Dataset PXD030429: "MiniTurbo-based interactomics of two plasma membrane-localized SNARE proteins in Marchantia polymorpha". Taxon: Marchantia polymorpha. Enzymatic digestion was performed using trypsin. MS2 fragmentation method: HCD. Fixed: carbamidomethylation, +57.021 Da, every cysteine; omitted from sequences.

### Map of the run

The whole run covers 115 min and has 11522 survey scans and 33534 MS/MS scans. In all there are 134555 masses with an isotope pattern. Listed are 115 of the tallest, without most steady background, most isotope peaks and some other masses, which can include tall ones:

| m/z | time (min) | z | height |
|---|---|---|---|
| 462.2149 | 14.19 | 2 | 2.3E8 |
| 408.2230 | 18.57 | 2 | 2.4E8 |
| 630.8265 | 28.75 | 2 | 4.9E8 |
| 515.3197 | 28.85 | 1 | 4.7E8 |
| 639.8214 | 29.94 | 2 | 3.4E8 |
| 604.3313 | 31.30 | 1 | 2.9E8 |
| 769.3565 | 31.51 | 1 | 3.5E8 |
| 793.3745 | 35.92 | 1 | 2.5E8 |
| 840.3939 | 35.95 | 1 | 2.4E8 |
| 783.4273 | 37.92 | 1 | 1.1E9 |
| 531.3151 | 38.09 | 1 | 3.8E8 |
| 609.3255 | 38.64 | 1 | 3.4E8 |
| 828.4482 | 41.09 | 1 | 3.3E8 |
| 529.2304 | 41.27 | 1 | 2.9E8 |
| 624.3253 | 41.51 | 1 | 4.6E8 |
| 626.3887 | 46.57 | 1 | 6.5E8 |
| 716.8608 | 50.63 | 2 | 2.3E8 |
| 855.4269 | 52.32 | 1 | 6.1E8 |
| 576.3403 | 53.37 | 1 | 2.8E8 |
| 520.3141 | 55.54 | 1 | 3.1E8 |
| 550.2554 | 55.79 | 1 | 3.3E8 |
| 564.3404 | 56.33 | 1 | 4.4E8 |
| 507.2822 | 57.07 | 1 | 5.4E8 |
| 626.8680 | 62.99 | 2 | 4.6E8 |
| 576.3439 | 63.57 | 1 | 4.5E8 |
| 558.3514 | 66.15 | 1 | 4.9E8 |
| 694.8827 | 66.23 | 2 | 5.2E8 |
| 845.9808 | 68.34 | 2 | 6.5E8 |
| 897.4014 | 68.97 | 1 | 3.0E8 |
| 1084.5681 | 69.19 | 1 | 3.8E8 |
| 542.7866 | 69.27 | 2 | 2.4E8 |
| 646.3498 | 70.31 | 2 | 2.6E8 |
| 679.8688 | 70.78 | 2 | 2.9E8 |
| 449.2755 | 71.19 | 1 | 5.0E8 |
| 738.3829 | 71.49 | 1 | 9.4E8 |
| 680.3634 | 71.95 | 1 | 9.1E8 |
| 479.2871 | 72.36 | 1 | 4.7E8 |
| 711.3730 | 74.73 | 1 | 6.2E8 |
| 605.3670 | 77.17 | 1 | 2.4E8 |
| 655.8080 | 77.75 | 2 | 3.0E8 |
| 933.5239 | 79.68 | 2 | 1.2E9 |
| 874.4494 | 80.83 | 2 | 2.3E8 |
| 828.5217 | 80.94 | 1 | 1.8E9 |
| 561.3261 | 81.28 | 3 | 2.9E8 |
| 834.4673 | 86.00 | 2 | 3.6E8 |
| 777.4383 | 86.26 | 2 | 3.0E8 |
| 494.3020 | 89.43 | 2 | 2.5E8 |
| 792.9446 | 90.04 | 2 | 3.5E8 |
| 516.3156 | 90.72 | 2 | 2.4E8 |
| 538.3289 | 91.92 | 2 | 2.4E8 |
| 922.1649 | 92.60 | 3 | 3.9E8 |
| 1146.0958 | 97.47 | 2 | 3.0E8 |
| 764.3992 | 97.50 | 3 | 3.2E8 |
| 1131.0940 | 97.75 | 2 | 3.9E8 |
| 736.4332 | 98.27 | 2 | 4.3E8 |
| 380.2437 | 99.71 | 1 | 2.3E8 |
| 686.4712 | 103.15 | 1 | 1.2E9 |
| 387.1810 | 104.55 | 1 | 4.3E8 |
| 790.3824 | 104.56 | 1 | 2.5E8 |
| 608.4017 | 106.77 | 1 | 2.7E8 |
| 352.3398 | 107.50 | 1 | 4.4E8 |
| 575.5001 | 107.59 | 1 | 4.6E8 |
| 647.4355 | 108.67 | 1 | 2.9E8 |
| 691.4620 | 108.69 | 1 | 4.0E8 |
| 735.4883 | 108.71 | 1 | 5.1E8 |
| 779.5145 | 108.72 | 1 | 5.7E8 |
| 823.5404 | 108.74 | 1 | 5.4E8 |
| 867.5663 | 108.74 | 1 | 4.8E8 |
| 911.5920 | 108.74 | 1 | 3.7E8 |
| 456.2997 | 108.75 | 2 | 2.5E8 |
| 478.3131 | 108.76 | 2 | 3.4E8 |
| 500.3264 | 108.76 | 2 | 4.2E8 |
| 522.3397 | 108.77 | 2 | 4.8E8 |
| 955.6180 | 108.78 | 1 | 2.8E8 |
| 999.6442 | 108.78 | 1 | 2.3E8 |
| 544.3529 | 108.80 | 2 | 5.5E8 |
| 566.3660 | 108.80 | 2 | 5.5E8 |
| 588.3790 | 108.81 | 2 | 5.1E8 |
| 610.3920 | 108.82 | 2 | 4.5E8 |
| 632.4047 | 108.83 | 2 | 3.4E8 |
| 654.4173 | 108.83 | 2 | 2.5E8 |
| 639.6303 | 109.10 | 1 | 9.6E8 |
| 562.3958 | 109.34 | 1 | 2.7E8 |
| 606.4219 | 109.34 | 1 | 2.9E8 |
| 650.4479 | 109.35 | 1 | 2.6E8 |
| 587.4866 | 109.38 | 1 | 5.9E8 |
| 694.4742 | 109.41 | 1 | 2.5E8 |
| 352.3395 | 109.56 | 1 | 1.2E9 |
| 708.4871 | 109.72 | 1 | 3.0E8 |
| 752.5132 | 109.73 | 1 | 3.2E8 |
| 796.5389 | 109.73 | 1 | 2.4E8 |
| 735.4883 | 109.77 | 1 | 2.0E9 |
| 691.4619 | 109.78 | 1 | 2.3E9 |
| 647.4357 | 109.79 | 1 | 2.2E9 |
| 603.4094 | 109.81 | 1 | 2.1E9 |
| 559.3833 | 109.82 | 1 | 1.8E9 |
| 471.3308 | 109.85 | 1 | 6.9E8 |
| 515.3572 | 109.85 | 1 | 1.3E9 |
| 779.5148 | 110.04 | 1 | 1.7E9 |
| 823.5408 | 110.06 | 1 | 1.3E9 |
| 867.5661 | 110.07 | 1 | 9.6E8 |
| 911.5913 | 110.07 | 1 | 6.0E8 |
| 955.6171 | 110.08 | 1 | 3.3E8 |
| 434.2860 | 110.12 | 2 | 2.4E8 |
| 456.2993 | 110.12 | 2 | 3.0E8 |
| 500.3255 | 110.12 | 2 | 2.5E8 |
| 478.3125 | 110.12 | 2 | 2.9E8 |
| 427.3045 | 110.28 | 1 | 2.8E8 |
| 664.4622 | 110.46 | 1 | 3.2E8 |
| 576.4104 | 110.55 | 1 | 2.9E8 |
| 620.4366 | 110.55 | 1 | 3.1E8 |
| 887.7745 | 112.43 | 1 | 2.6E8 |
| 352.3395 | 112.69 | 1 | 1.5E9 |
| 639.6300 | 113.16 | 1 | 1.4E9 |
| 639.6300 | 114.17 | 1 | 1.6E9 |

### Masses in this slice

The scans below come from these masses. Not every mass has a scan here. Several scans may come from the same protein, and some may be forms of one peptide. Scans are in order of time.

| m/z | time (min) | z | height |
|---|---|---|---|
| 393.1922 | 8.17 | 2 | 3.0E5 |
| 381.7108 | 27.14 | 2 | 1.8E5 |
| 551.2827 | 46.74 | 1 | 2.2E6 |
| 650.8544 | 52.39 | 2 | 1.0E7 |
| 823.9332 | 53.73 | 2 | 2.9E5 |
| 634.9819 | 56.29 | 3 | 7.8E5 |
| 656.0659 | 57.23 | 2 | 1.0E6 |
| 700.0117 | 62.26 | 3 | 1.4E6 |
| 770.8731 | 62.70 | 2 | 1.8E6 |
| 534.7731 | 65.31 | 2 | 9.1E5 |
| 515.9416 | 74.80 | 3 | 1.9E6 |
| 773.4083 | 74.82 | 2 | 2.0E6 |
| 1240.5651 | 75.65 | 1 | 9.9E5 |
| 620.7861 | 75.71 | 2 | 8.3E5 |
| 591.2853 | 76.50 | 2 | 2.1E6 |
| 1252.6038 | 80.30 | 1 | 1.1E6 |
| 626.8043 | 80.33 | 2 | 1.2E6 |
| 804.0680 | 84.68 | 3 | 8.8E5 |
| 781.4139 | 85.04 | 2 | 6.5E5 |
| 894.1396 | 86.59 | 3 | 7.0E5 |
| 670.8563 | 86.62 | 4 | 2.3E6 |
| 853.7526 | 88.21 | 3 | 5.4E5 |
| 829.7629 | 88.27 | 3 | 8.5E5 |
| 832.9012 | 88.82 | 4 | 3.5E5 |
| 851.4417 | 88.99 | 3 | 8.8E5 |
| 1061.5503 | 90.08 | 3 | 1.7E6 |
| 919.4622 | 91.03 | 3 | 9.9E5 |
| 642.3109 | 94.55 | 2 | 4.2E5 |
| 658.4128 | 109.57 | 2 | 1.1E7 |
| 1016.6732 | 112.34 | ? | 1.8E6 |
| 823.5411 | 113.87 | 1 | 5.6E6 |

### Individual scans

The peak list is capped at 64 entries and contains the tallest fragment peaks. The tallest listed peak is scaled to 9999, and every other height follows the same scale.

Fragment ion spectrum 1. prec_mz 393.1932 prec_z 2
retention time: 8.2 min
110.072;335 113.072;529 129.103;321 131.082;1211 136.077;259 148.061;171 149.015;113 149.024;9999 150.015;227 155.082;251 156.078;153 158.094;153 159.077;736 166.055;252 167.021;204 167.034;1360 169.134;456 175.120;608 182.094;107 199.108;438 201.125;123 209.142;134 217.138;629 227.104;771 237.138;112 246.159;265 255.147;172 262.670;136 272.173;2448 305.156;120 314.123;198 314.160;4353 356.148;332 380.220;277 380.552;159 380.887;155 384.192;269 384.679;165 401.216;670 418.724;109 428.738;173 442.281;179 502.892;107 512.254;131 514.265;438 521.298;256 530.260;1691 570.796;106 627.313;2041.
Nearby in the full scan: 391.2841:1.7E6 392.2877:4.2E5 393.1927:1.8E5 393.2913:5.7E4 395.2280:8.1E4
Identified fragments:
* 175.120 = y1 +R
* 272.173 = y2 +P
* 401.216 = y3 +E
* 530.260 = y4 +E
* 627.313 = y5 +P
* 314.160 = y5^2
* 159.077 = b2 +GT
* 158.094 = y1-NH3
* 255.147 = y2-NH3
* 512.254 = y4-H2O
* 305.156 = y5-H2O^2
* 131.082 = a2
* 384.192 = precursor-H2O^2
* 384.679 = precursor-NH3^2
* 199.108 = int(TP)
* 227.104 = int(PE)
* 356.148 = int(PEE)
Hits:
1. GTPEEPR (confidence 99%)

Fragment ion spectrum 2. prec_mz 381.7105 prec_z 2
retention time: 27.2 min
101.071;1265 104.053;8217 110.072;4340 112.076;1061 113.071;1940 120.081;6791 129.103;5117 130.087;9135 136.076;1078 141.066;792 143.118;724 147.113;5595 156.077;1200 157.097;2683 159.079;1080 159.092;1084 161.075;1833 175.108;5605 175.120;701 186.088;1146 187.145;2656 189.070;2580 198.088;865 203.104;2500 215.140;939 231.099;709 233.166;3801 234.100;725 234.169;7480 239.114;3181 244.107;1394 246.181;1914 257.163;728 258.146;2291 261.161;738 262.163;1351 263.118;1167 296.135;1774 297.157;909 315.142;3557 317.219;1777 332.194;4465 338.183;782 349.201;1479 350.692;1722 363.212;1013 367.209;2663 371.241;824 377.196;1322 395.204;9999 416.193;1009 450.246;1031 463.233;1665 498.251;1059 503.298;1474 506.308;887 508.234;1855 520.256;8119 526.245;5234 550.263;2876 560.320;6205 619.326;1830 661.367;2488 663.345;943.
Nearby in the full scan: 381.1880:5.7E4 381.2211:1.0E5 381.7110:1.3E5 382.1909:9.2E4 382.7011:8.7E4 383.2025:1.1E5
Identified fragments:
* 147.113 = y1 +K
* 246.181 = y2 +V
* 317.219 = y3 +A
* 503.298 = y4 +W
* 560.320 = y5 +G
* 661.367 = y6 +T
* 203.104 = b2 +TT
* 129.103 = y1-H2O
* 130.087 = y1-NH3
* 175.108 = a2
* 416.193 = int(TGWA)
* 159.092 = Imm-W
Hits:
1. TTGWAVK (confidence 99%)

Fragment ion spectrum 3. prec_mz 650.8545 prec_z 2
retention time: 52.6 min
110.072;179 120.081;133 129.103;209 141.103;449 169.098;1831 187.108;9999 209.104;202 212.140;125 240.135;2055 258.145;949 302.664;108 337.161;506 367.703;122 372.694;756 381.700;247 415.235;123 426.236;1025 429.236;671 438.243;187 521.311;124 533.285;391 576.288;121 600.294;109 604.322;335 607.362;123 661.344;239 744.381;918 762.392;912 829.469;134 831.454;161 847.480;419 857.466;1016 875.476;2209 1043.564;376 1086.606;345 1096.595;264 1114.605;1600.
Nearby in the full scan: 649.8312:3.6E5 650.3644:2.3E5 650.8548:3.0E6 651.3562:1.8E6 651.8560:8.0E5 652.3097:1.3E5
Identified fragments:
* 187.108 = y2 +PA
* 258.145 = y3 +A
* 426.236 = y5 +PA
* 209.104 = b2 +HA
* 337.161 = b4 +GA
* 533.285 = b6 +PV
* 604.322 = b7 +A
* 302.664 = b7^2
* 661.344 = b8 +G
* 762.392 = b9 +T
* 381.700 = b9^2
* 875.476 = b10 +I
* 438.243 = b10^2
* 1043.564 = b12 +PA
* 1114.605 = b13 +A
* 169.098 = y2-H2O
* 240.135 = y3-H2O
* 744.381 = b9-H2O
* 372.694 = b9-H2O^2
* 857.466 = b10-H2O
* 429.236 = b10-H2O^2
* 1096.595 = b13-H2O
* 847.480 = a10
* 1086.606 = a13
* 110.072 = Imm-H
Hits:
1. HAGAPVAGTIPAAPA (confidence 99%)

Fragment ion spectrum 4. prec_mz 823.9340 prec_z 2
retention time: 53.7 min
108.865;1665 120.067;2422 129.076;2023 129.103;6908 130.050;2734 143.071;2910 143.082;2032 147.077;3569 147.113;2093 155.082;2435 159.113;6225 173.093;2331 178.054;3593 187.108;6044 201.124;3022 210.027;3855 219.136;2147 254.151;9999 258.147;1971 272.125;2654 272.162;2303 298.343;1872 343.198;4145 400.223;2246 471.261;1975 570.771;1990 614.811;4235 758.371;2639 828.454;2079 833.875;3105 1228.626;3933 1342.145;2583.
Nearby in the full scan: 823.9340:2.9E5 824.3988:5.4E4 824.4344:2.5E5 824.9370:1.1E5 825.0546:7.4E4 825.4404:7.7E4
Identified fragments: -
Hits: none found

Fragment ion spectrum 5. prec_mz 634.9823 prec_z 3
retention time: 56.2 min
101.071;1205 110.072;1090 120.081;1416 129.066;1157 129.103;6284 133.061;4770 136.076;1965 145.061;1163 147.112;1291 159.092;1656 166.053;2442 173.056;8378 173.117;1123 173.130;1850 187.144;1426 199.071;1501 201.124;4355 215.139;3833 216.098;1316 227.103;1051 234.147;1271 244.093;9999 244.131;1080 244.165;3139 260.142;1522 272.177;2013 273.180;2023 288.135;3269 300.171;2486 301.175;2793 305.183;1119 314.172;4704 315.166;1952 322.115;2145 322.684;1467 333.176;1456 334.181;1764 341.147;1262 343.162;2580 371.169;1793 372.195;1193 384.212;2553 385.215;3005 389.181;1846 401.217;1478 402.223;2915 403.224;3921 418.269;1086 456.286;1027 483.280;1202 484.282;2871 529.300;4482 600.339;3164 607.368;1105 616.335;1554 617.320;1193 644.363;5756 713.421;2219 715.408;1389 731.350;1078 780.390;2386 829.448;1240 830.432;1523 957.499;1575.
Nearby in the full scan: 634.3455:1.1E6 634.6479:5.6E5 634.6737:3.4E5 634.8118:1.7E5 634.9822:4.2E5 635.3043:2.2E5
Identified fragments:
* 147.112 = y1 +K
* 234.147 = y2 +S
* 305.183 = y3 +A
* 418.269 = y4 +L
* 644.363 = y6 +PE
* 322.684 = y6^2
* 715.408 = y7 +A
* 829.448 = y8 +N
* 957.499 = y10 +GA
* 780.390 = y15^2
* 173.056 = b2 +DG
* 244.093 = b3 +A
* 343.162 = b4 +V
* 129.103 = y1-H2O
* 201.124 = y4-NH3^2
* 529.300 = y5-H2O
* 314.172 = y6-NH3^2
* 334.181 = b7-H2O^2
* 145.061 = a2
* 216.098 = a3
* 315.166 = a4
Hits:
1. DGAVVDKMEGANAPELASK selected as M+1 (confidence 99%)

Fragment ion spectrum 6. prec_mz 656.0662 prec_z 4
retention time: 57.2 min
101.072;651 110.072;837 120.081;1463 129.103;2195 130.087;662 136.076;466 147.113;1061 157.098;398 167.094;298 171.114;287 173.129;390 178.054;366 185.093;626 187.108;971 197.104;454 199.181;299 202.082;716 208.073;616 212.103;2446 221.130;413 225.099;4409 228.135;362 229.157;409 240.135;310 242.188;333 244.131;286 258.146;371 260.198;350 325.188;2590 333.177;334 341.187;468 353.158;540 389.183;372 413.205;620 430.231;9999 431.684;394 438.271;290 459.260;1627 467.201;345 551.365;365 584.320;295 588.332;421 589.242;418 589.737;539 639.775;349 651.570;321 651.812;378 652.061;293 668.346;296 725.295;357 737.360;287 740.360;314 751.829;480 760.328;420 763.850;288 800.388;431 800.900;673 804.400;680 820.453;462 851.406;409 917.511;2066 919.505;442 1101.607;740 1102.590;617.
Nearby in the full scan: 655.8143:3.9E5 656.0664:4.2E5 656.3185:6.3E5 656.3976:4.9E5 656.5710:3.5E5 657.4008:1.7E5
Identified fragments:
* 147.113 = y1 +K
* 260.198 = y2 +L
* 820.453 = y7
* 917.511 = y8 +P
* 459.260 = y8^2
* 1101.607 = y10 +PS
* 225.099 = b2 +SH
* 353.158 = b3 +Q
* 725.295 = b7
* 431.684 = b8^2 +H
* 467.201 = b9^2 +A
* 589.242 = b11^2 +ED
* 760.328 = b14^2 +VKD
* 129.103 = y1-H2O
* 130.087 = y1-NH3
* 242.188 = y2-H2O
* 197.104 = a2
* 101.072 = Imm-Q
* 110.072 = Imm-H
* 120.081 = Imm-F
Hits:
1. SHQSNGNHAEDVKDPSPGLNEFLK selected as M+1 (confidence 90%)

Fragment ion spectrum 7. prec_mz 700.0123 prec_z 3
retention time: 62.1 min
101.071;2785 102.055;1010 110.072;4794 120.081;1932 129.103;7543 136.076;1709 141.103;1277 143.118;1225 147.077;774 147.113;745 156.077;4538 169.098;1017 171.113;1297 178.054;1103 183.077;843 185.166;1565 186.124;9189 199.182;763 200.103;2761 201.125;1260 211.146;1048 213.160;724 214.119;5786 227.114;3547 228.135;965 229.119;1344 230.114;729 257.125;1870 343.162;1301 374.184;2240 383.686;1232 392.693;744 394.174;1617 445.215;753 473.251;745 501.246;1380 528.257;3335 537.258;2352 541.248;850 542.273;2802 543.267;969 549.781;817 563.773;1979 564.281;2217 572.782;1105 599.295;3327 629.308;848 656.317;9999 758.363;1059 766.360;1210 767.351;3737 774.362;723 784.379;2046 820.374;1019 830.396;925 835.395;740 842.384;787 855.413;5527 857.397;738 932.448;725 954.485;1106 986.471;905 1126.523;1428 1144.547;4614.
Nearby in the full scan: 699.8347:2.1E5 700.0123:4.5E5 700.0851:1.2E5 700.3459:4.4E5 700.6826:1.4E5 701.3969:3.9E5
Identified fragments:
* 156.077 = y1 +H
* 227.114 = y2 +A
* 374.184 = y3 +F
* 445.215 = y4 +A
* 542.273 = y5 +P
* 599.295 = y6 +G
* 656.317 = y7 +G
* 784.379 = y8 +Q
* 392.693 = y8^2
* 855.413 = y9 +A
* 954.485 = y10 +V
* 214.119 = b2 +NV
* 343.162 = b3 +E
* 758.363 = b7
* 986.471 = b9 +LD
* 537.258 = b10^2 +S
* 1144.547 = b11 +A
* 572.782 = b11^2
* 767.351 = y8-NH3
* 528.257 = b10-H2O^2
* 1126.523 = b11-H2O
* 563.773 = b11-H2O^2
* 186.124 = a2
* 141.103 = int(PA-CO)
* 143.118 = int(AV-CO)
* 169.098 = int(PA)
* 171.113 = int(AV)
* 200.103 = int(AQ)
* 201.125 = int(VE-CO)
* 229.119 = int(VE)
* 257.125 = int(AQG)
* 101.071 = Imm-Q
* 102.055 = Imm-E
* 110.072 = Imm-H
* 120.081 = Imm-F
Hits:
1. NVESKAELDSAVAQGGPAFAH (confidence 99%)

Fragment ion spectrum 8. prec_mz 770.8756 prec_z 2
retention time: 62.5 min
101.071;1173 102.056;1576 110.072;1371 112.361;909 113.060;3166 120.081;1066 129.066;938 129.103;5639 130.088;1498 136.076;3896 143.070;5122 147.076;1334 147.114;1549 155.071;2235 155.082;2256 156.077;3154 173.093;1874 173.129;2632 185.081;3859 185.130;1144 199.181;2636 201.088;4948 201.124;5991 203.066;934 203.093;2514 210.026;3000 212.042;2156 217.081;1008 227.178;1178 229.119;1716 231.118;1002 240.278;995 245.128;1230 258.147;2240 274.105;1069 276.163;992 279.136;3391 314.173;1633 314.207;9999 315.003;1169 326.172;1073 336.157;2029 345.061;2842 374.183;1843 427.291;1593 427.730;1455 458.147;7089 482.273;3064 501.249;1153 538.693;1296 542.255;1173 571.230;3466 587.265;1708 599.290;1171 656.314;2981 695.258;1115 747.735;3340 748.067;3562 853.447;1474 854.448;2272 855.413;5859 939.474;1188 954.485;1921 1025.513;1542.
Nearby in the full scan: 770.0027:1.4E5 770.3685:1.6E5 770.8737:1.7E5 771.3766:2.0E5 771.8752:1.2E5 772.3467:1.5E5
Against scan 7, the neutral mass is about 557.28 Da lighter. Recurring here: that scan's y1, y3, y6, y7, y9 and y10. Shifted by that mass: scan 7's b7 to 201.088 (b2 here), b11 to 587.265 (b6 here).
Identified fragments:
* 156.077 = y1 +H
* 374.183 = y3 +FA
* 599.290 = y6 +GPA
* 656.314 = y7 +G
* 855.413 = y9 +AQ
* 954.485 = y10 +V
* 1025.513 = y11 +A
* 201.088 = b2 +AE
* 314.173 = b3 +L
* 587.265 = b6 +DSA
* 173.093 = a2
* 258.147 = int(SAV)
* 274.105 = int(DSA)
* 101.071 = Imm-Q
* 102.056 = Imm-E
* 110.072 = Imm-H
* 120.081 = Imm-F
Hits:
1. AELDSAVAQGGPAFAH (confidence 99%)

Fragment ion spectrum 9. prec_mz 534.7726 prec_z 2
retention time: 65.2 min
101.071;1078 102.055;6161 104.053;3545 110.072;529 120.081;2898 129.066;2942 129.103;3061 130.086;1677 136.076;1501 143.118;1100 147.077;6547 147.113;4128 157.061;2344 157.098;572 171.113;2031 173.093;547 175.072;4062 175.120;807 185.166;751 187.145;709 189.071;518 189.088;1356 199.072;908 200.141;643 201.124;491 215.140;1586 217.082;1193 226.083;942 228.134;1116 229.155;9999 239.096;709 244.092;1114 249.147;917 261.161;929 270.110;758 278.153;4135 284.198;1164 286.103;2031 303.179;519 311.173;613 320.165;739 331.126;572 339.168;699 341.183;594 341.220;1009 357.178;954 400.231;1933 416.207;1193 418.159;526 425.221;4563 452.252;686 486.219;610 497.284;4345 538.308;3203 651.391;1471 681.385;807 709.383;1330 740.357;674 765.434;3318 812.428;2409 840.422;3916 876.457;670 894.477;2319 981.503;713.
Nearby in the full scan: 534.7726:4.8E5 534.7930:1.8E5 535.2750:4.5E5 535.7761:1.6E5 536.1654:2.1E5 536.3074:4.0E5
Identified fragments:
* 147.113 = y1 +K
* 278.153 = y2 +M
* 425.221 = y3 +F
* 538.308 = y4 +L
* 651.391 = y5 +I
* 765.434 = y6 +N
* 894.477 = y7 +E
* 981.503 = y8 +S
* 175.072 = b2 +SS
* 418.159 = b4 +EN
* 129.103 = y1-H2O
* 130.086 = y1-NH3
* 157.061 = b2-H2O
* 286.103 = b3-H2O
* 147.077 = a2
* 189.088 = int(SE-CO)
* 199.072 = int(SE-H2O)
* 200.141 = int(NI-CO)
* 217.082 = int(SE)
* 226.083 = int(EN-H2O)
* 228.134 = int(NI)
* 244.092 = int(EN)
* 261.161 = int(LF)
* 331.126 = int(SEN)
* 339.168 = int(ENI-H2O)
* 341.220 = int(NIL)
* 357.178 = int(ENI)
* 102.055 = Imm-E
* 104.053 = Imm-M
* 120.081 = Imm-F
Hits:
1. SSENILFMK (confidence 99%)

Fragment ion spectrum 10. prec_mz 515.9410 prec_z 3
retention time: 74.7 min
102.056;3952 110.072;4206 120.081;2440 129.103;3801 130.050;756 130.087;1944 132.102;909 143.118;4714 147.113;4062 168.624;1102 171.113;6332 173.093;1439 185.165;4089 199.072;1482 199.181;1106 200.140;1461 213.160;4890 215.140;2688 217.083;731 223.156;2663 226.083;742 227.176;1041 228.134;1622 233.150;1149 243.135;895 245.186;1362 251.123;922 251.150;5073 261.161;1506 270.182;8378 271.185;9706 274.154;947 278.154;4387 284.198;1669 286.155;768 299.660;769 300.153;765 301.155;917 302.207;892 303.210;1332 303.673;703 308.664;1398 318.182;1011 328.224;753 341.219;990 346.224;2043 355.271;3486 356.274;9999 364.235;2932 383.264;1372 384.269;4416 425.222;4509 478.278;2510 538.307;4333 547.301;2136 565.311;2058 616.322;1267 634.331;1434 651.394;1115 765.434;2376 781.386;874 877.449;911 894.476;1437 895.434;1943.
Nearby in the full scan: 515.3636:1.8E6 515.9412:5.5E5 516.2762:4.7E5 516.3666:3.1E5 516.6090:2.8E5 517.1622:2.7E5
Relative to scan 9, this peptide measures about 477.27 Da heavier. Recurring here: that scan's y1, y2, y3, y4, y5, y6 and y7. Shifted by that mass: scan 9's b4 to 895.434 (b8 here).
Identified fragments:
* 147.113 = y1 +K
* 278.154 = y2 +M
* 425.222 = y3 +F
* 538.307 = y4 +L
* 651.394 = y5 +I
* 765.434 = y6 +N
* 894.476 = y7 +E
* 251.150 = b2 +HL
* 364.235 = b3 +I
* 478.278 = b4 +N
* 565.311 = b5 +S
* 781.386 = b7 +SE
* 895.434 = b8 +N
* 129.103 = y1-H2O
* 130.087 = y1-NH3
* 877.449 = y7-NH3
* 346.224 = b3-H2O
* 547.301 = b5-H2O
* 274.154 = b5-H2O^2
* 634.331 = b6-H2O
* 223.156 = a2
* 341.219 = int(LIN)
* 102.056 = Imm-E
* 110.072 = Imm-H
* 120.081 = Imm-F
Hits:
1. HLINSSENILFMK (confidence 99%)

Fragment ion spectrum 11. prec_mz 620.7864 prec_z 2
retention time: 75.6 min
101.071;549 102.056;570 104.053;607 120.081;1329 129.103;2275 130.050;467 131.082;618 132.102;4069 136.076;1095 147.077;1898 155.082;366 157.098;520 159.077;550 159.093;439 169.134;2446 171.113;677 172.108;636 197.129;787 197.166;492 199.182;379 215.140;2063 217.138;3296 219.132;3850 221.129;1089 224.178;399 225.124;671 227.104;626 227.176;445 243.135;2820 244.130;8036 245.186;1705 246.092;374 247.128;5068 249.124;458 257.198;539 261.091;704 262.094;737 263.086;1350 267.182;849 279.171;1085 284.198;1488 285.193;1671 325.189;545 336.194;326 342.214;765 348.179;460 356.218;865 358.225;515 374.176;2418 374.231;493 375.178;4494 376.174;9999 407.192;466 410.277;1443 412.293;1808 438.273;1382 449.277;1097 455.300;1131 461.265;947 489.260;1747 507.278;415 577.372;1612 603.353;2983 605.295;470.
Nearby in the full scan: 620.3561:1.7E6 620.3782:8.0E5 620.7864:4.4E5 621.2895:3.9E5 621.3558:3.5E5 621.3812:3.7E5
Identified fragments:
* 147.077 = y1 +Q
* 244.130 = y2 +P
* 407.192 = y3 +Y
* 605.295 = y5 +PT
* 249.124 = b2 +TF
* 130.050 = y1-NH3
* 227.104 = y2-NH3
* 221.129 = a2
* 101.071 = Imm-Q
* 120.081 = Imm-F
* 136.076 = Imm-Y
* 159.093 = Imm-W
Hits:
1. TFSNWPTYPQ (confidence 99%)

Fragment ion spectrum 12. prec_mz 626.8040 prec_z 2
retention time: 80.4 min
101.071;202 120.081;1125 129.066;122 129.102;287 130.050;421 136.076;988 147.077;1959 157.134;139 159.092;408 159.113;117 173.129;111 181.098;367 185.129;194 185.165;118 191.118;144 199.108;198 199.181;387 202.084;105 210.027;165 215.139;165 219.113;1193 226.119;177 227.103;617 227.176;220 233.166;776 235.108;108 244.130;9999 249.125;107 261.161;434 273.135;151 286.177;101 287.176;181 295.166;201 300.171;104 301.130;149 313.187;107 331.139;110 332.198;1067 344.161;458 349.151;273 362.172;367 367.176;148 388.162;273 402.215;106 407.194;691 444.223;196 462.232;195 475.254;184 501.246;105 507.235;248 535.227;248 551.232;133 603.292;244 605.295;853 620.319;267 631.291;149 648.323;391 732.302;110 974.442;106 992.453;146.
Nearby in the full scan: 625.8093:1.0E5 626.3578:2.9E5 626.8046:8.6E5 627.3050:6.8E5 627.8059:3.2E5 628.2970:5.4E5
Identified fragments:
* 147.077 = y1 +Q
* 244.130 = y2 +P
* 407.194 = y3 +Y
* 605.295 = y5 +PT
* 992.453 = y8 +SNW
* 261.161 = b2 +IF
* 462.232 = b4 +SN
* 648.323 = b5 +W
* 129.066 = y1-H2O
* 130.050 = y1-NH3
* 226.119 = y2-H2O
* 227.103 = y2-NH3
* 974.442 = y8-H2O
* 444.223 = b4-H2O
* 631.291 = b5-NH3
* 233.166 = a2
* 620.319 = a5
* 181.098 = int(PT-H2O)
* 199.108 = int(PT)
* 202.084 = int(SN)
* 235.108 = int(FS)
* 273.135 = int(NW-CO)
* 301.130 = int(NW)
* 331.139 = int(FSN-H2O)
* 344.161 = int(PTY-H2O)
* 349.151 = int(FSN)
* 362.172 = int(PTY)
* 388.162 = int(SNW)
* 101.071 = Imm-Q
* 120.081 = Imm-F
* 136.076 = Imm-Y
* 159.092 = Imm-W
Hits:
1. IFSNWPTYPQ (confidence 99%)

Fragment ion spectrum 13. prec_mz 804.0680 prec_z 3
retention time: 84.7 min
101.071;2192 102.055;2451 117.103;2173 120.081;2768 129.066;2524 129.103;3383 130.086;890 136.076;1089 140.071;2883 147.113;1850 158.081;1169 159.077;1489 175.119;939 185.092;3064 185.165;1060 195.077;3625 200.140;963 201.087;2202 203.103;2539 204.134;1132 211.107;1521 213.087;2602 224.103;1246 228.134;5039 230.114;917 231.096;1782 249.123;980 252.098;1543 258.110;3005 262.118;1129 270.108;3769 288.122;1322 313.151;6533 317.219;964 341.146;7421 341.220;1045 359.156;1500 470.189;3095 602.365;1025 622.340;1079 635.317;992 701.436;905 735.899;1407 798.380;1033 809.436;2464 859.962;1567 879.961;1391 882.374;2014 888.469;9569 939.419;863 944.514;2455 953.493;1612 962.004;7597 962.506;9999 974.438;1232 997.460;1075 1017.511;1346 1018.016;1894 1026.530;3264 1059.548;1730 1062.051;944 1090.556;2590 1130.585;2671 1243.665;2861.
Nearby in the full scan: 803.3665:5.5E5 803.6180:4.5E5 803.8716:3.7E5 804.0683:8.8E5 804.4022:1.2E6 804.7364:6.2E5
Identified fragments:
* 147.113 = y1 +K
* 317.219 = y3 +GL
* 602.365 = y5 +RE
* 701.436 = y6 +V
* 944.514 = y8 +NE
* 1059.548 = y9 +D
* 1130.585 = y10 +A
* 1243.665 = y11 +L
* 622.340 = y11^2
* 735.899 = y13^2 +NI
* 809.436 = y14^2 +F
* 859.962 = y15^2 +T
* 888.469 = y16^2 +G
* 962.004 = y17^2 +F
* 1026.530 = y18^2 +E
* 1062.051 = y19^2 +A
* 1090.556 = y20^2 +G
* 231.096 = b2 +ET
* 288.122 = b3 +G
* 359.156 = b4 +A
* 129.103 = y1-H2O
* 130.086 = y1-NH3
* 879.961 = y16-NH3^2
* 953.493 = y17-NH3^2
* 1017.511 = y18-H2O^2
* 1018.016 = y18-NH3^2
* 213.087 = b2-H2O
* 270.108 = b3-H2O
* 341.146 = b4-H2O
* 470.189 = b5-H2O
* 102.055 = a1
* 203.103 = a2
* 101.071 = int(GA-CO)
* 129.066 = int(GA)
* 159.077 = int(TG)
* 200.140 = int(NI-CO)
* 201.087 = int(AE)
* 228.134 = int(NI)
* 230.114 = int(TGA)
* 249.123 = int(TF)
* 258.110 = int(GAE)
* 262.118 = int(FN)
* 341.220 = int(NIL)
* 120.081 = Imm-F
* 962.506 = y17^2 iso1
Hits:
1. ETGAEFGTFNILADNEVREGLK (confidence 99%)

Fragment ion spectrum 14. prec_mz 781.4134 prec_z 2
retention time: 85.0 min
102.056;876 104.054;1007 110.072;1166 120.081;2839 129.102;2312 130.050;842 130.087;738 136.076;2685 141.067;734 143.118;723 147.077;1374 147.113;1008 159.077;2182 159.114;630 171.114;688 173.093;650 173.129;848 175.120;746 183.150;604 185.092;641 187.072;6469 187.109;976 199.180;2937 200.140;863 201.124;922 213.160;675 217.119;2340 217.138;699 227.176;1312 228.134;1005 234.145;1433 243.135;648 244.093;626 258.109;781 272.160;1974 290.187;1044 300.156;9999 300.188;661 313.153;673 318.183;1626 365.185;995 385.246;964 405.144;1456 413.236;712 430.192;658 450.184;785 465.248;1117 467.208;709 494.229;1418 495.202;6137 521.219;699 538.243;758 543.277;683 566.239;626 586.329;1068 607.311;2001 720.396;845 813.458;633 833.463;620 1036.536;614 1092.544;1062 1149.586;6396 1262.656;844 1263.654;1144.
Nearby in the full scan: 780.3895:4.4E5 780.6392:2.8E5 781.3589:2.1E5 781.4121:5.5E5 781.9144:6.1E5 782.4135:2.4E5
Identified fragments:
* 147.113 = y1 +K
* 234.145 = y2 +S
* 365.185 = y3 +M
* 494.229 = y4 +E
* 607.311 = y5 +L
* 720.396 = y6 +I
* 1149.586 = y11
* 1262.656 = y12 +I
* 187.072 = b2 +GE
* 300.156 = b3 +L
* 413.236 = b4 +I
* 129.102 = y1-H2O
* 130.087 = y1-NH3
* 217.119 = y2-NH3
* 159.077 = a2
* 272.160 = a3
* 385.246 = a4
* 143.118 = int(IG-CO)
* 171.114 = int(IG)
* 199.180 = int(LI-CO)
* 227.176 = int(LI)
* 228.134 = int(IGG)
* 243.135 = int(EL)
* 102.056 = Imm-E
* 104.054 = Imm-M
* 1263.654 = y12 iso1
Hits:
1. GELIGGSDIILEMSK (confidence 99%)

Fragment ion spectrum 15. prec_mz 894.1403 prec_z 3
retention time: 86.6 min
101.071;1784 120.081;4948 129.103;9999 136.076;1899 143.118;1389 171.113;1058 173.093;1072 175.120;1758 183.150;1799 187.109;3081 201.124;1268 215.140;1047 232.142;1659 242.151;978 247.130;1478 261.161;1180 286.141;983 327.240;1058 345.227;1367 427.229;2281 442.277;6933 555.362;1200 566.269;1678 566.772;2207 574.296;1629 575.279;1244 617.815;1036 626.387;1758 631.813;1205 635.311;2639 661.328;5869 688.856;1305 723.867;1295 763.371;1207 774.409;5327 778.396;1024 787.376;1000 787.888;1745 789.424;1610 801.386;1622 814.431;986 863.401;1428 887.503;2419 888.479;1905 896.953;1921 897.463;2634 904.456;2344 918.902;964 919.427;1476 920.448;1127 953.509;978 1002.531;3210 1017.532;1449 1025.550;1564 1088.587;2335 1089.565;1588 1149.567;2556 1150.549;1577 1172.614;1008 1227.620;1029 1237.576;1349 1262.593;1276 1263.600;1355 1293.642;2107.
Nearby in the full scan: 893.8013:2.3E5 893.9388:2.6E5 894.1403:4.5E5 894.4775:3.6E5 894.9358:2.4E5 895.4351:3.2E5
Identified fragments:
* 175.120 = y1 +R
* 345.227 = y3 +AV
* 574.296 = y5 +ND
* 661.328 = y6 +S
* 774.409 = y7 +L
* 887.503 = y8 +I
* 1002.531 = y9 +D
* 1149.567 = y10 +F
* 1293.642 = y12 +GS
* 327.240 = b3 +KVV
* 626.387 = b6 +DAL
* 896.953 = b17^2
* 953.509 = b18^2 +I
* 919.427 = y17-NH3^2
* 286.141 = int(VDA)
* 120.081 = Imm-F
Hits:
1. KVVDALKAEGVEFGSFDILSNDAVR selected as M+1 (confidence 90%)

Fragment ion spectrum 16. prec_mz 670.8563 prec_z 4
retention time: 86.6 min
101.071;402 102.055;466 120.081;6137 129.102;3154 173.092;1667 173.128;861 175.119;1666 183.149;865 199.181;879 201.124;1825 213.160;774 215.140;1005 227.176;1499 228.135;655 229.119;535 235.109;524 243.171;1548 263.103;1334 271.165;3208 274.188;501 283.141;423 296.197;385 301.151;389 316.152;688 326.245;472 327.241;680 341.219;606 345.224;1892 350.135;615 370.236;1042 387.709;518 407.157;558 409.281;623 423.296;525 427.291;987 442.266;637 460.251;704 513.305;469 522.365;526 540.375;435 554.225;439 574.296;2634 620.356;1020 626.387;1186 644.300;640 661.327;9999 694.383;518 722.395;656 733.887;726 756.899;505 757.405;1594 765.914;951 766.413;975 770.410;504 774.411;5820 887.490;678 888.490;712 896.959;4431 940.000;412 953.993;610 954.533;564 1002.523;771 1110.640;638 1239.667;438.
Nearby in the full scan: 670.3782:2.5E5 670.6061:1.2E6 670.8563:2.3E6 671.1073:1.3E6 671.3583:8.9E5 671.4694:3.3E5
Identified fragments:
* 175.119 = y1 +R
* 274.188 = y2 +V
* 345.224 = y3 +A
* 460.251 = y4 +D
* 574.296 = y5 +N
* 661.327 = y6 +S
* 774.411 = y7 +L
* 387.709 = y7^2
* 887.490 = y8 +I
* 1002.523 = y9 +D
* 327.241 = b3 +KVV
* 442.266 = b4 +D
* 513.305 = b5 +A
* 626.387 = b6 +L
* 1110.640 = b11
* 620.356 = b12^2 +E
* 722.395 = b14^2 +FG
* 765.914 = b15^2 +S
* 896.959 = b17^2 +FD
* 644.300 = y6-NH3
* 756.899 = b15-H2O^2
* 757.405 = b15-NH3^2
* 173.128 = int(LS-CO)
* 199.181 = int(IL-CO)
* 201.124 = int(LS)
* 227.176 = int(IL)
* 229.119 = int(VE)
* 235.109 = int(SF)
* 263.103 = int(FD)
* 350.135 = int(SFD)
* 407.157 = int(GSFD)
* 102.055 = Imm-E
* 120.081 = Imm-F
* 766.413 = b15^2 iso1
* 888.490 = y8 iso1
Hits:
1. KVVDALKAEGVEFGSFDILSNDAVR selected as M+1 (confidence 99%)

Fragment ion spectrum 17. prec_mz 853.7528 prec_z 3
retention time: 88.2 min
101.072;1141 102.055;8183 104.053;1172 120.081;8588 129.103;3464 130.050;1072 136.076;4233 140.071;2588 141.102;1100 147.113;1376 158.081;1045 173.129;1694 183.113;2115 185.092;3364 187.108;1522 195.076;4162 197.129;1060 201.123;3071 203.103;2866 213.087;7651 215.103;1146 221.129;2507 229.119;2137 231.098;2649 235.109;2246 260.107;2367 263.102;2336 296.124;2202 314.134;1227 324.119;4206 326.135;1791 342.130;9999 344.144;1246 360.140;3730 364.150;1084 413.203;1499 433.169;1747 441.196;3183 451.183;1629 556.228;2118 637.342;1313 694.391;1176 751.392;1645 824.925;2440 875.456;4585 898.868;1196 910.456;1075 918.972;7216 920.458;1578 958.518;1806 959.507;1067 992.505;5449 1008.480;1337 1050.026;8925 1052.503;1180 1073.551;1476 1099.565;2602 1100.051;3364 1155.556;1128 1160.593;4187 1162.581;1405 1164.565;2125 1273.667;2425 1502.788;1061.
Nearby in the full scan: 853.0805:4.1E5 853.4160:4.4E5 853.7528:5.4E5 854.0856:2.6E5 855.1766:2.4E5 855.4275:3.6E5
Identified fragments:
* 147.113 = y1 +K
* 958.518 = y8
* 1073.551 = y9 +D
* 1160.593 = y10 +S
* 1273.667 = y11 +L
* 637.342 = y11^2
* 751.392 = y13^2 +DI
* 824.925 = y14^2 +F
* 875.456 = y15^2 +T
* 918.972 = y16^2 +S
* 992.505 = y17^2 +F
* 1050.026 = y18^2 +D
* 1099.565 = y19^2 +V
* 231.098 = b2 +ET
* 360.140 = b3 +E
* 129.103 = y1-H2O
* 910.456 = y16-NH3^2
* 1155.556 = y20-NH3^2
* 213.087 = b2-H2O
* 342.130 = b3-H2O
* 441.196 = b4-H2O
* 556.228 = b5-H2O
* 102.055 = a1
* 203.103 = a2
* 173.129 = int(LS-CO)
* 183.113 = int(LS-H2O)
* 187.108 = int(VD-CO)
* 201.123 = int(LS)
* 215.103 = int(VD)
* 229.119 = int(EV)
* 235.109 = int(FS)
* 263.102 = int(DF)
* 326.135 = int(EVD-H2O)
* 344.144 = int(EVD)
* 364.150 = int(TFD)
* 451.183 = int(DFST)
* 101.072 = Imm-Q
* 120.081 = Imm-F
Hits:
1. ETEVDFSTFDILSDEEVRQGLK selected as M+2 (confidence 99%)

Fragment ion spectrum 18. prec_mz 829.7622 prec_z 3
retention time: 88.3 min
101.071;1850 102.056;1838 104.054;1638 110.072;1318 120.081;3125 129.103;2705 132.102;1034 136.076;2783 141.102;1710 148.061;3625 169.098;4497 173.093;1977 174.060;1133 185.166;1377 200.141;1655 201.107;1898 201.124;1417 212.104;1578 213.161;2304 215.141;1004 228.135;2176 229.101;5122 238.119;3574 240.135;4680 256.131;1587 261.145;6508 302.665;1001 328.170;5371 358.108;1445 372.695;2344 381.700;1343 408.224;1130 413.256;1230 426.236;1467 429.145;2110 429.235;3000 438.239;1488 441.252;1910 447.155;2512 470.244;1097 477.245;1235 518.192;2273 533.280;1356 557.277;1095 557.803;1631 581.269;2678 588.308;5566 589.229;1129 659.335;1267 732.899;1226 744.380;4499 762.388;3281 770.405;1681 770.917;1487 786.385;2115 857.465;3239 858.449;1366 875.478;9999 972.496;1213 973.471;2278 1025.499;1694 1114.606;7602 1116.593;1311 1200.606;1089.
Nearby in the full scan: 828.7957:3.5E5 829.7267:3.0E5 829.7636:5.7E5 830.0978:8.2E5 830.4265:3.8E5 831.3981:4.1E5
Relative to scan 3, this peptide measures about 1186.57 Da heavier. The peaks in common include that scan's b6, b7^2, b9, b9^2, b10, b10^2 and b13.
Identified fragments:
* 148.061 = y1 +E
* 261.145 = y2 +L
* 588.308 = y5 +PMV
* 659.335 = y6 +A
* 533.280 = b6
* 302.665 = b7^2 +A
* 762.388 = b9 +GT
* 381.700 = b9^2
* 875.478 = b10 +I
* 438.239 = b10^2
* 1114.606 = b13 +PAA
* 557.803 = b13^2
* 770.405 = b18^2
* 744.380 = b9-H2O
* 372.695 = b9-H2O^2
* 857.465 = b10-H2O
* 429.235 = b10-H2O^2
* 732.899 = b17-H2O^2
* 141.102 = int(AP-CO)
* 169.098 = int(AP)
* 185.166 = int(VL-CO)
* 201.107 = int(PM-CO)
* 201.124 = int(SL)
* 213.161 = int(VL)
* 215.141 = int(TI)
* 228.135 = int(VAG)
* 229.101 = int(PM)
* 238.119 = int(PAS-H2O)
* 240.135 = int(PAA)
* 256.131 = int(PAS)
* 328.170 = int(PMV)
* 408.224 = int(PAAPA)
* 426.236 = int(PVAGT)
* 441.252 = int(PMVL)
* 557.277 = int(PASLGM)
* 102.056 = Imm-E
* 104.054 = Imm-M
* 110.072 = Imm-H
Hits:
1. HAGAPVAGTIPAAPASLGMSAAPMVLE (confidence 90%)

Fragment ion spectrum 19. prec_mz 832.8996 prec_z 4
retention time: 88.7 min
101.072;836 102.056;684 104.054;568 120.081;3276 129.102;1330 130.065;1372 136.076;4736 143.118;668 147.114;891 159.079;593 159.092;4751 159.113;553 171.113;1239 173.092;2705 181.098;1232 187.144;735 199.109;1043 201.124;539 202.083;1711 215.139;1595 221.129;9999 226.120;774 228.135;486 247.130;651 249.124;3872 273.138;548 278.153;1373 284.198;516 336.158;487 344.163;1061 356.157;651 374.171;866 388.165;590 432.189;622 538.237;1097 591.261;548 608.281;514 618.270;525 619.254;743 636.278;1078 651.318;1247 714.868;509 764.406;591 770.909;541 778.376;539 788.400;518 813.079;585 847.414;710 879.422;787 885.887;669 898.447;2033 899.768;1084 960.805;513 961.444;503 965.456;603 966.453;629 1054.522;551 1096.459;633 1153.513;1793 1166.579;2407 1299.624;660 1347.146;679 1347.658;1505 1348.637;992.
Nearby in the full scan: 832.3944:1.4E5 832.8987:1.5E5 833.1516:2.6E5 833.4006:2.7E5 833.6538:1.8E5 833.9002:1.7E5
Identified fragments:
* 147.114 = y1 +K
* 278.153 = y2 +M
* 538.237 = y4 +ME
* 651.318 = y5 +I
* 764.406 = y6 +I
* 879.422 = y7 +D
* 1153.513 = y10 +GGC
* 847.414 = y15^2
* 1166.579 = y20^2
* 1347.146 = y23^2 +PTY
* 898.447 = y23^3
* 249.124 = b2 +TF
* 336.158 = b3 +S
* 636.278 = b5 +NW
* 129.102 = y1-H2O
* 432.189 = b4-H2O
* 618.270 = b5-H2O
* 619.254 = b5-NH3
* 966.453 = b16-H2O^2
* 221.129 = a2
* 608.281 = a5
* 143.118 = int(LG-CO)
* 171.113 = int(LG)
* 181.098 = int(PT-H2O)
* 199.109 = int(PT)
* 202.083 = int(SN)
* 226.120 = int(PQ)
* 228.135 = int(LGG)
* 284.198 = int(LLG)
* 388.165 = int(LGGC)
* 101.072 = Imm-Q
* 102.056 = Imm-E
* 104.054 = Imm-M
* 120.081 = Imm-F
* 136.076 = Imm-Y
* 159.092 = Imm-W
* 1347.658 = y23^2 iso1
Hits:
1. TFSNWPTYPQLYHKGELLGGCDIIMEMK (confidence 90%)

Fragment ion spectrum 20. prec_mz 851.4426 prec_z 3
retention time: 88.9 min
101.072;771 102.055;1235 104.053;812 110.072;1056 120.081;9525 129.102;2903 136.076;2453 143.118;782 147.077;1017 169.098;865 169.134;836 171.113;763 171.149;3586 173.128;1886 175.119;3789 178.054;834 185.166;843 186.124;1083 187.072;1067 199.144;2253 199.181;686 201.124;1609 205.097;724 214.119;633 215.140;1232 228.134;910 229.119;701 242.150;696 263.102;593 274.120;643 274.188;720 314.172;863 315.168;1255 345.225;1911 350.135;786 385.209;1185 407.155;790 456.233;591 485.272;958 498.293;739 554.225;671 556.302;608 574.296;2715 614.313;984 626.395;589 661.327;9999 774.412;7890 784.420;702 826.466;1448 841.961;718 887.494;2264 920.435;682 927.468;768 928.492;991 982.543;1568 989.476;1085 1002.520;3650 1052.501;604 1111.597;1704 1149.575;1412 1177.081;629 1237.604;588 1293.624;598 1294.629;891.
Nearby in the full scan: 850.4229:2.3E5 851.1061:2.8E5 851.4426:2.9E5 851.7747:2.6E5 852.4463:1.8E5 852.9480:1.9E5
Identified fragments:
* 175.119 = y1 +R
* 274.188 = y2 +V
* 345.225 = y3 +A
* 574.296 = y5 +ND
* 661.327 = y6 +S
* 774.412 = y7 +L
* 887.494 = y8 +I
* 1002.520 = y9 +D
* 1149.575 = y10 +F
* 1177.081 = y22^2
* 199.144 = b2 +VV
* 314.172 = b3 +D
* 385.209 = b4 +A
* 498.293 = b5 +L
* 626.395 = b6 +K
* 826.466 = b8 +AE
* 982.543 = b10 +GV
* 1111.597 = b11 +E
* 556.302 = b11^2
* 171.149 = a2
* 143.118 = int(AV-CO)
* 171.113 = int(AV)
* 173.128 = int(LS-CO)
* 187.072 = int(DA)
* 201.124 = int(LS)
* 205.097 = int(FG)
* 229.119 = int(VE)
* 263.102 = int(FD)
* 315.168 = int(LSN)
* 350.135 = int(SFD)
* 407.155 = int(GSFD)
* 102.055 = Imm-E
* 120.081 = Imm-F
Hits:
1. VVDALKAEGVEFGSFDILSNDAVR selected as M+1 (confidence 99%)

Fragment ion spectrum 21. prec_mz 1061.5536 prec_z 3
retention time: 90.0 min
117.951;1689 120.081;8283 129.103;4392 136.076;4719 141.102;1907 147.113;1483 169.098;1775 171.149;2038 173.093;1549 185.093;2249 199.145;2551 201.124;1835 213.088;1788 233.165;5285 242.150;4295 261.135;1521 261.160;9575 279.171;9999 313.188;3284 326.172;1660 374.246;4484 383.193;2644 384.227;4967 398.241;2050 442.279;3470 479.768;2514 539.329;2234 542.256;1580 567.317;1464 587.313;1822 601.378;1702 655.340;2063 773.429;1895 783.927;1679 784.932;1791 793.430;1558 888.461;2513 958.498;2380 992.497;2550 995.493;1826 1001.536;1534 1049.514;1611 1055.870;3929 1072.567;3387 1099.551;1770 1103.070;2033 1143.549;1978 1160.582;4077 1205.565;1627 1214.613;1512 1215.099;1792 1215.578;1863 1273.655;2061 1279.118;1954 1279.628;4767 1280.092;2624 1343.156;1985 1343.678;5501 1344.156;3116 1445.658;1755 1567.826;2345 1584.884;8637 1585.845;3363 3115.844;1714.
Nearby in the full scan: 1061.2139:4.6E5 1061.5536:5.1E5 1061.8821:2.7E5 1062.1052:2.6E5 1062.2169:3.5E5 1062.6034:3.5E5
Identified fragments:
* 147.113 = y1 +K
* 601.378 = y5
* 479.768 = y8^2 +EEV
* 1160.582 = y10 +SD
* 1273.655 = y11 +L
* 992.497 = y17^2
* 1099.551 = y19^2 +VD
* 1214.613 = y21^2 +TE
* 1279.118 = y22^2 +E
* 1343.156 = y23^2 +K
* 199.145 = b2 +VV
* 313.188 = b3 +N
* 384.227 = b4 +A
* 129.103 = y1-H2O
* 1143.549 = y10-NH3
* 171.149 = a2
* 398.241 = int(VNAL)
* 120.081 = Imm-F
* 1279.628 = y22^2 iso1
Hits:
1. VVNALKETEVDFSTFDILSDEEVRQGLK selected as M+1 (confidence 90%)

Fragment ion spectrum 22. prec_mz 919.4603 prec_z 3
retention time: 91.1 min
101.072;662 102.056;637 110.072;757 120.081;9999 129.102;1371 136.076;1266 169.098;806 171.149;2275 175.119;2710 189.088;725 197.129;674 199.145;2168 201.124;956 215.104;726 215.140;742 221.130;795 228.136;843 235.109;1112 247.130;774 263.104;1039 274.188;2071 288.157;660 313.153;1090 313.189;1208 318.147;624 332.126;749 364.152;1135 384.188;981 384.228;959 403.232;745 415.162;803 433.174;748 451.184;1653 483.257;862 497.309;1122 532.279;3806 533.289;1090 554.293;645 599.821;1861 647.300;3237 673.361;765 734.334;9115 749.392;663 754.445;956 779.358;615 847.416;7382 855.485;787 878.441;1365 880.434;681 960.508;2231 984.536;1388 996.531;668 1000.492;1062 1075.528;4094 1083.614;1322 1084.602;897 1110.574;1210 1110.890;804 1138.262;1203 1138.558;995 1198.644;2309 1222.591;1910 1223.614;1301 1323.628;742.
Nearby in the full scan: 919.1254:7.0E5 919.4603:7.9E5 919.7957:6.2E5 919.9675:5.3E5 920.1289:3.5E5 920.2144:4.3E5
Identified fragments:
* 175.119 = y1 +R
* 274.188 = y2 +V
* 403.232 = y3 +E
* 532.279 = y4 +E
* 647.300 = y5 +D
* 734.334 = y6 +S
* 847.416 = y7 +L
* 960.508 = y8 +I
* 1075.528 = y9 +D
* 1222.591 = y10 +F
* 1323.628 = y11 +T
* 199.145 = b2 +VV
* 313.189 = b3 +N
* 384.228 = b4 +A
* 497.309 = b5 +L
* 754.445 = b7 +KE
* 855.485 = b8 +T
* 984.536 = b9 +E
* 1083.614 = b10 +V
* 1198.644 = b11 +D
* 599.821 = b11^2
* 673.361 = b12^2 +F
* 171.149 = a2
* 189.088 = int(ST)
* 201.124 = int(LS)
* 215.104 = int(VD)
* 235.109 = int(FS)
* 263.104 = int(DF)
* 364.152 = int(TFD)
* 451.184 = int(DFST)
* 102.056 = Imm-E
* 120.081 = Imm-F
Hits:
1. VVNALKETEVDFSTFDILSDEEVR selected as M+1 (confidence 99%)

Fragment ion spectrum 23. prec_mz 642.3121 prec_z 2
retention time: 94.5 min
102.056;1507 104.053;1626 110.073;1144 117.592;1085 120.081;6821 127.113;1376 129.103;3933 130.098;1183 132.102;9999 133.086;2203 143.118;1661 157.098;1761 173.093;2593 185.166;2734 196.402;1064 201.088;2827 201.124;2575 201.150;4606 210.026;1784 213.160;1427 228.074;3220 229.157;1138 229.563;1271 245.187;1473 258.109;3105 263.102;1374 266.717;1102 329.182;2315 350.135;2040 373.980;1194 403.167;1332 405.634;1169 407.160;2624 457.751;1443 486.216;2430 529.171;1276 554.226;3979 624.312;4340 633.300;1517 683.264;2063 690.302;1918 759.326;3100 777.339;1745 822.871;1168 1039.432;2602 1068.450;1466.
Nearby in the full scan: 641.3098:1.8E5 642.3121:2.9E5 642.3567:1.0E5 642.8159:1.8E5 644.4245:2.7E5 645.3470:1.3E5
Identified fragments:
* 132.102 = y1 +L
* 245.187 = y2 +I
* 201.088 = b2 +AE
* 258.109 = b3 +G
* 486.216 = b5 +VE
* 633.300 = b6 +F
* 690.302 = b7 +G
* 777.339 = b8 +S
* 1039.432 = b10 +FD
* 759.326 = b8-H2O
* 173.093 = a2
* 350.135 = int(SFD)
* 102.056 = Imm-E
* 120.081 = Imm-F
Hits:
1. AEGVEFGSFDIL (confidence 99%)

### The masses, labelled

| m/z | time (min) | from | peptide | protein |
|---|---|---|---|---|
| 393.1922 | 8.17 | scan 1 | GTPEEPR | Thioredoxin domain-containing protein (A0A176VHX6) |
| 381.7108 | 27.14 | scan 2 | TTGWAVK | Thioredoxin domain-containing protein (A0A176VHX6) |
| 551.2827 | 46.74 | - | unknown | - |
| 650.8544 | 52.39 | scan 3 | HAGAPVAGTIPAAPA | Thioredoxin domain-containing protein (A0A176VHX6) |
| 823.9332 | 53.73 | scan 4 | unknown | - |
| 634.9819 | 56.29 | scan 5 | DGAVVDKMEGANAPELASK selected as M+1 | Thioredoxin domain-containing protein (A0A176VHX6) |
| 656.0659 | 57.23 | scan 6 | SHQSNGNHAEDVKDPSPGLNEFLK selected as M+1 | Thioredoxin domain-containing protein (A0A176VHX6) |
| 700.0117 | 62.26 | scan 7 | NVESKAELDSAVAQGGPAFAH | Thioredoxin domain-containing protein (A0A176VHX6) |
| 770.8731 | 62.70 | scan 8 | AELDSAVAQGGPAFAH | Thioredoxin domain-containing protein (A0A176VHX6) |
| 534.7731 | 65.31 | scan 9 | SSENILFMK | Thioredoxin domain-containing protein (A0A176VHX6) |
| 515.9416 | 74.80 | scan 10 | HLINSSENILFMK | Thioredoxin domain-containing protein (A0A176VHX6) |
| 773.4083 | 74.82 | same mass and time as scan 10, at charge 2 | HLINSSENILFMK | Thioredoxin domain-containing protein (A0A176VHX6) |
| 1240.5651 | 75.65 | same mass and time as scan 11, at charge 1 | TFSNWPTYPQ | Thioredoxin domain-containing protein (A0A176VHX6) |
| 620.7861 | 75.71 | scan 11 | TFSNWPTYPQ | Thioredoxin domain-containing protein (A0A176VHX6) |
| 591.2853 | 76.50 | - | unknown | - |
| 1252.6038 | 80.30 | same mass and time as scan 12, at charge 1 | IFSNWPTYPQ | Thioredoxin domain-containing protein (A0A176VHX6) |
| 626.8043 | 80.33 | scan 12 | IFSNWPTYPQ | Thioredoxin domain-containing protein (A0A176VHX6) |
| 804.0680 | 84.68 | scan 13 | ETGAEFGTFNILADNEVREGLK | Thioredoxin domain-containing protein (A0A176VHX6) |
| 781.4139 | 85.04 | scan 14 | GELIGGSDIILEMSK | Thioredoxin domain-containing protein (A0A176VHX6) |
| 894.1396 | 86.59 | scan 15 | KVVDALKAEGVEFGSFDILSNDAVR selected as M+1 | Thioredoxin domain-containing protein (A0A176VHX6) |
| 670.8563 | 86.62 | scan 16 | KVVDALKAEGVEFGSFDILSNDAVR selected as M+1 | Thioredoxin domain-containing protein (A0A176VHX6) |
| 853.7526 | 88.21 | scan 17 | ETEVDFSTFDILSDEEVRQGLK selected as M+2 | Thioredoxin domain-containing protein (A0A176VHX6) |
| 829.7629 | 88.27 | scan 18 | HAGAPVAGTIPAAPASLGMSAAPMVLE | Thioredoxin domain-containing protein (A0A176VHX6) |
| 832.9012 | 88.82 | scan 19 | TFSNWPTYPQLYHKGELLGGCDIIMEMK | Thioredoxin domain-containing protein (A0A176VHX6) |
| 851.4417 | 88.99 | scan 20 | VVDALKAEGVEFGSFDILSNDAVR selected as M+1 | Thioredoxin domain-containing protein (A0A176VHX6) |
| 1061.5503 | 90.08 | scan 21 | VVNALKETEVDFSTFDILSDEEVRQGLK selected as M+1 | Thioredoxin domain-containing protein (A0A176VHX6) |
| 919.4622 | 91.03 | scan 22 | VVNALKETEVDFSTFDILSDEEVR selected as M+1 | Thioredoxin domain-containing protein (A0A176VHX6) |
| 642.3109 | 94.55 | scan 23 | AEGVEFGSFDIL | Thioredoxin domain-containing protein (A0A176VHX6) |
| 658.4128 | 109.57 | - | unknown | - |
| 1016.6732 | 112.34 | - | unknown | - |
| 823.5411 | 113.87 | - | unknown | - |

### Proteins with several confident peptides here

- Scans 1, 2, 3, 5, 6, 7, 8, 9, 10, 11, 12, 13, 14, 15, 16, 17, 18, 19, 20, 21, 22 and 23: 21 peptides of Thioredoxin domain-containing protein (AXG93_17s1020, A0A176VHX6). These scans cover residues 2-29, 85-103, 107-133, 138-161, 191-215, 220-229, 234-248, 312-318, 331-352, 406-418 and 432-487 of its 498 residues.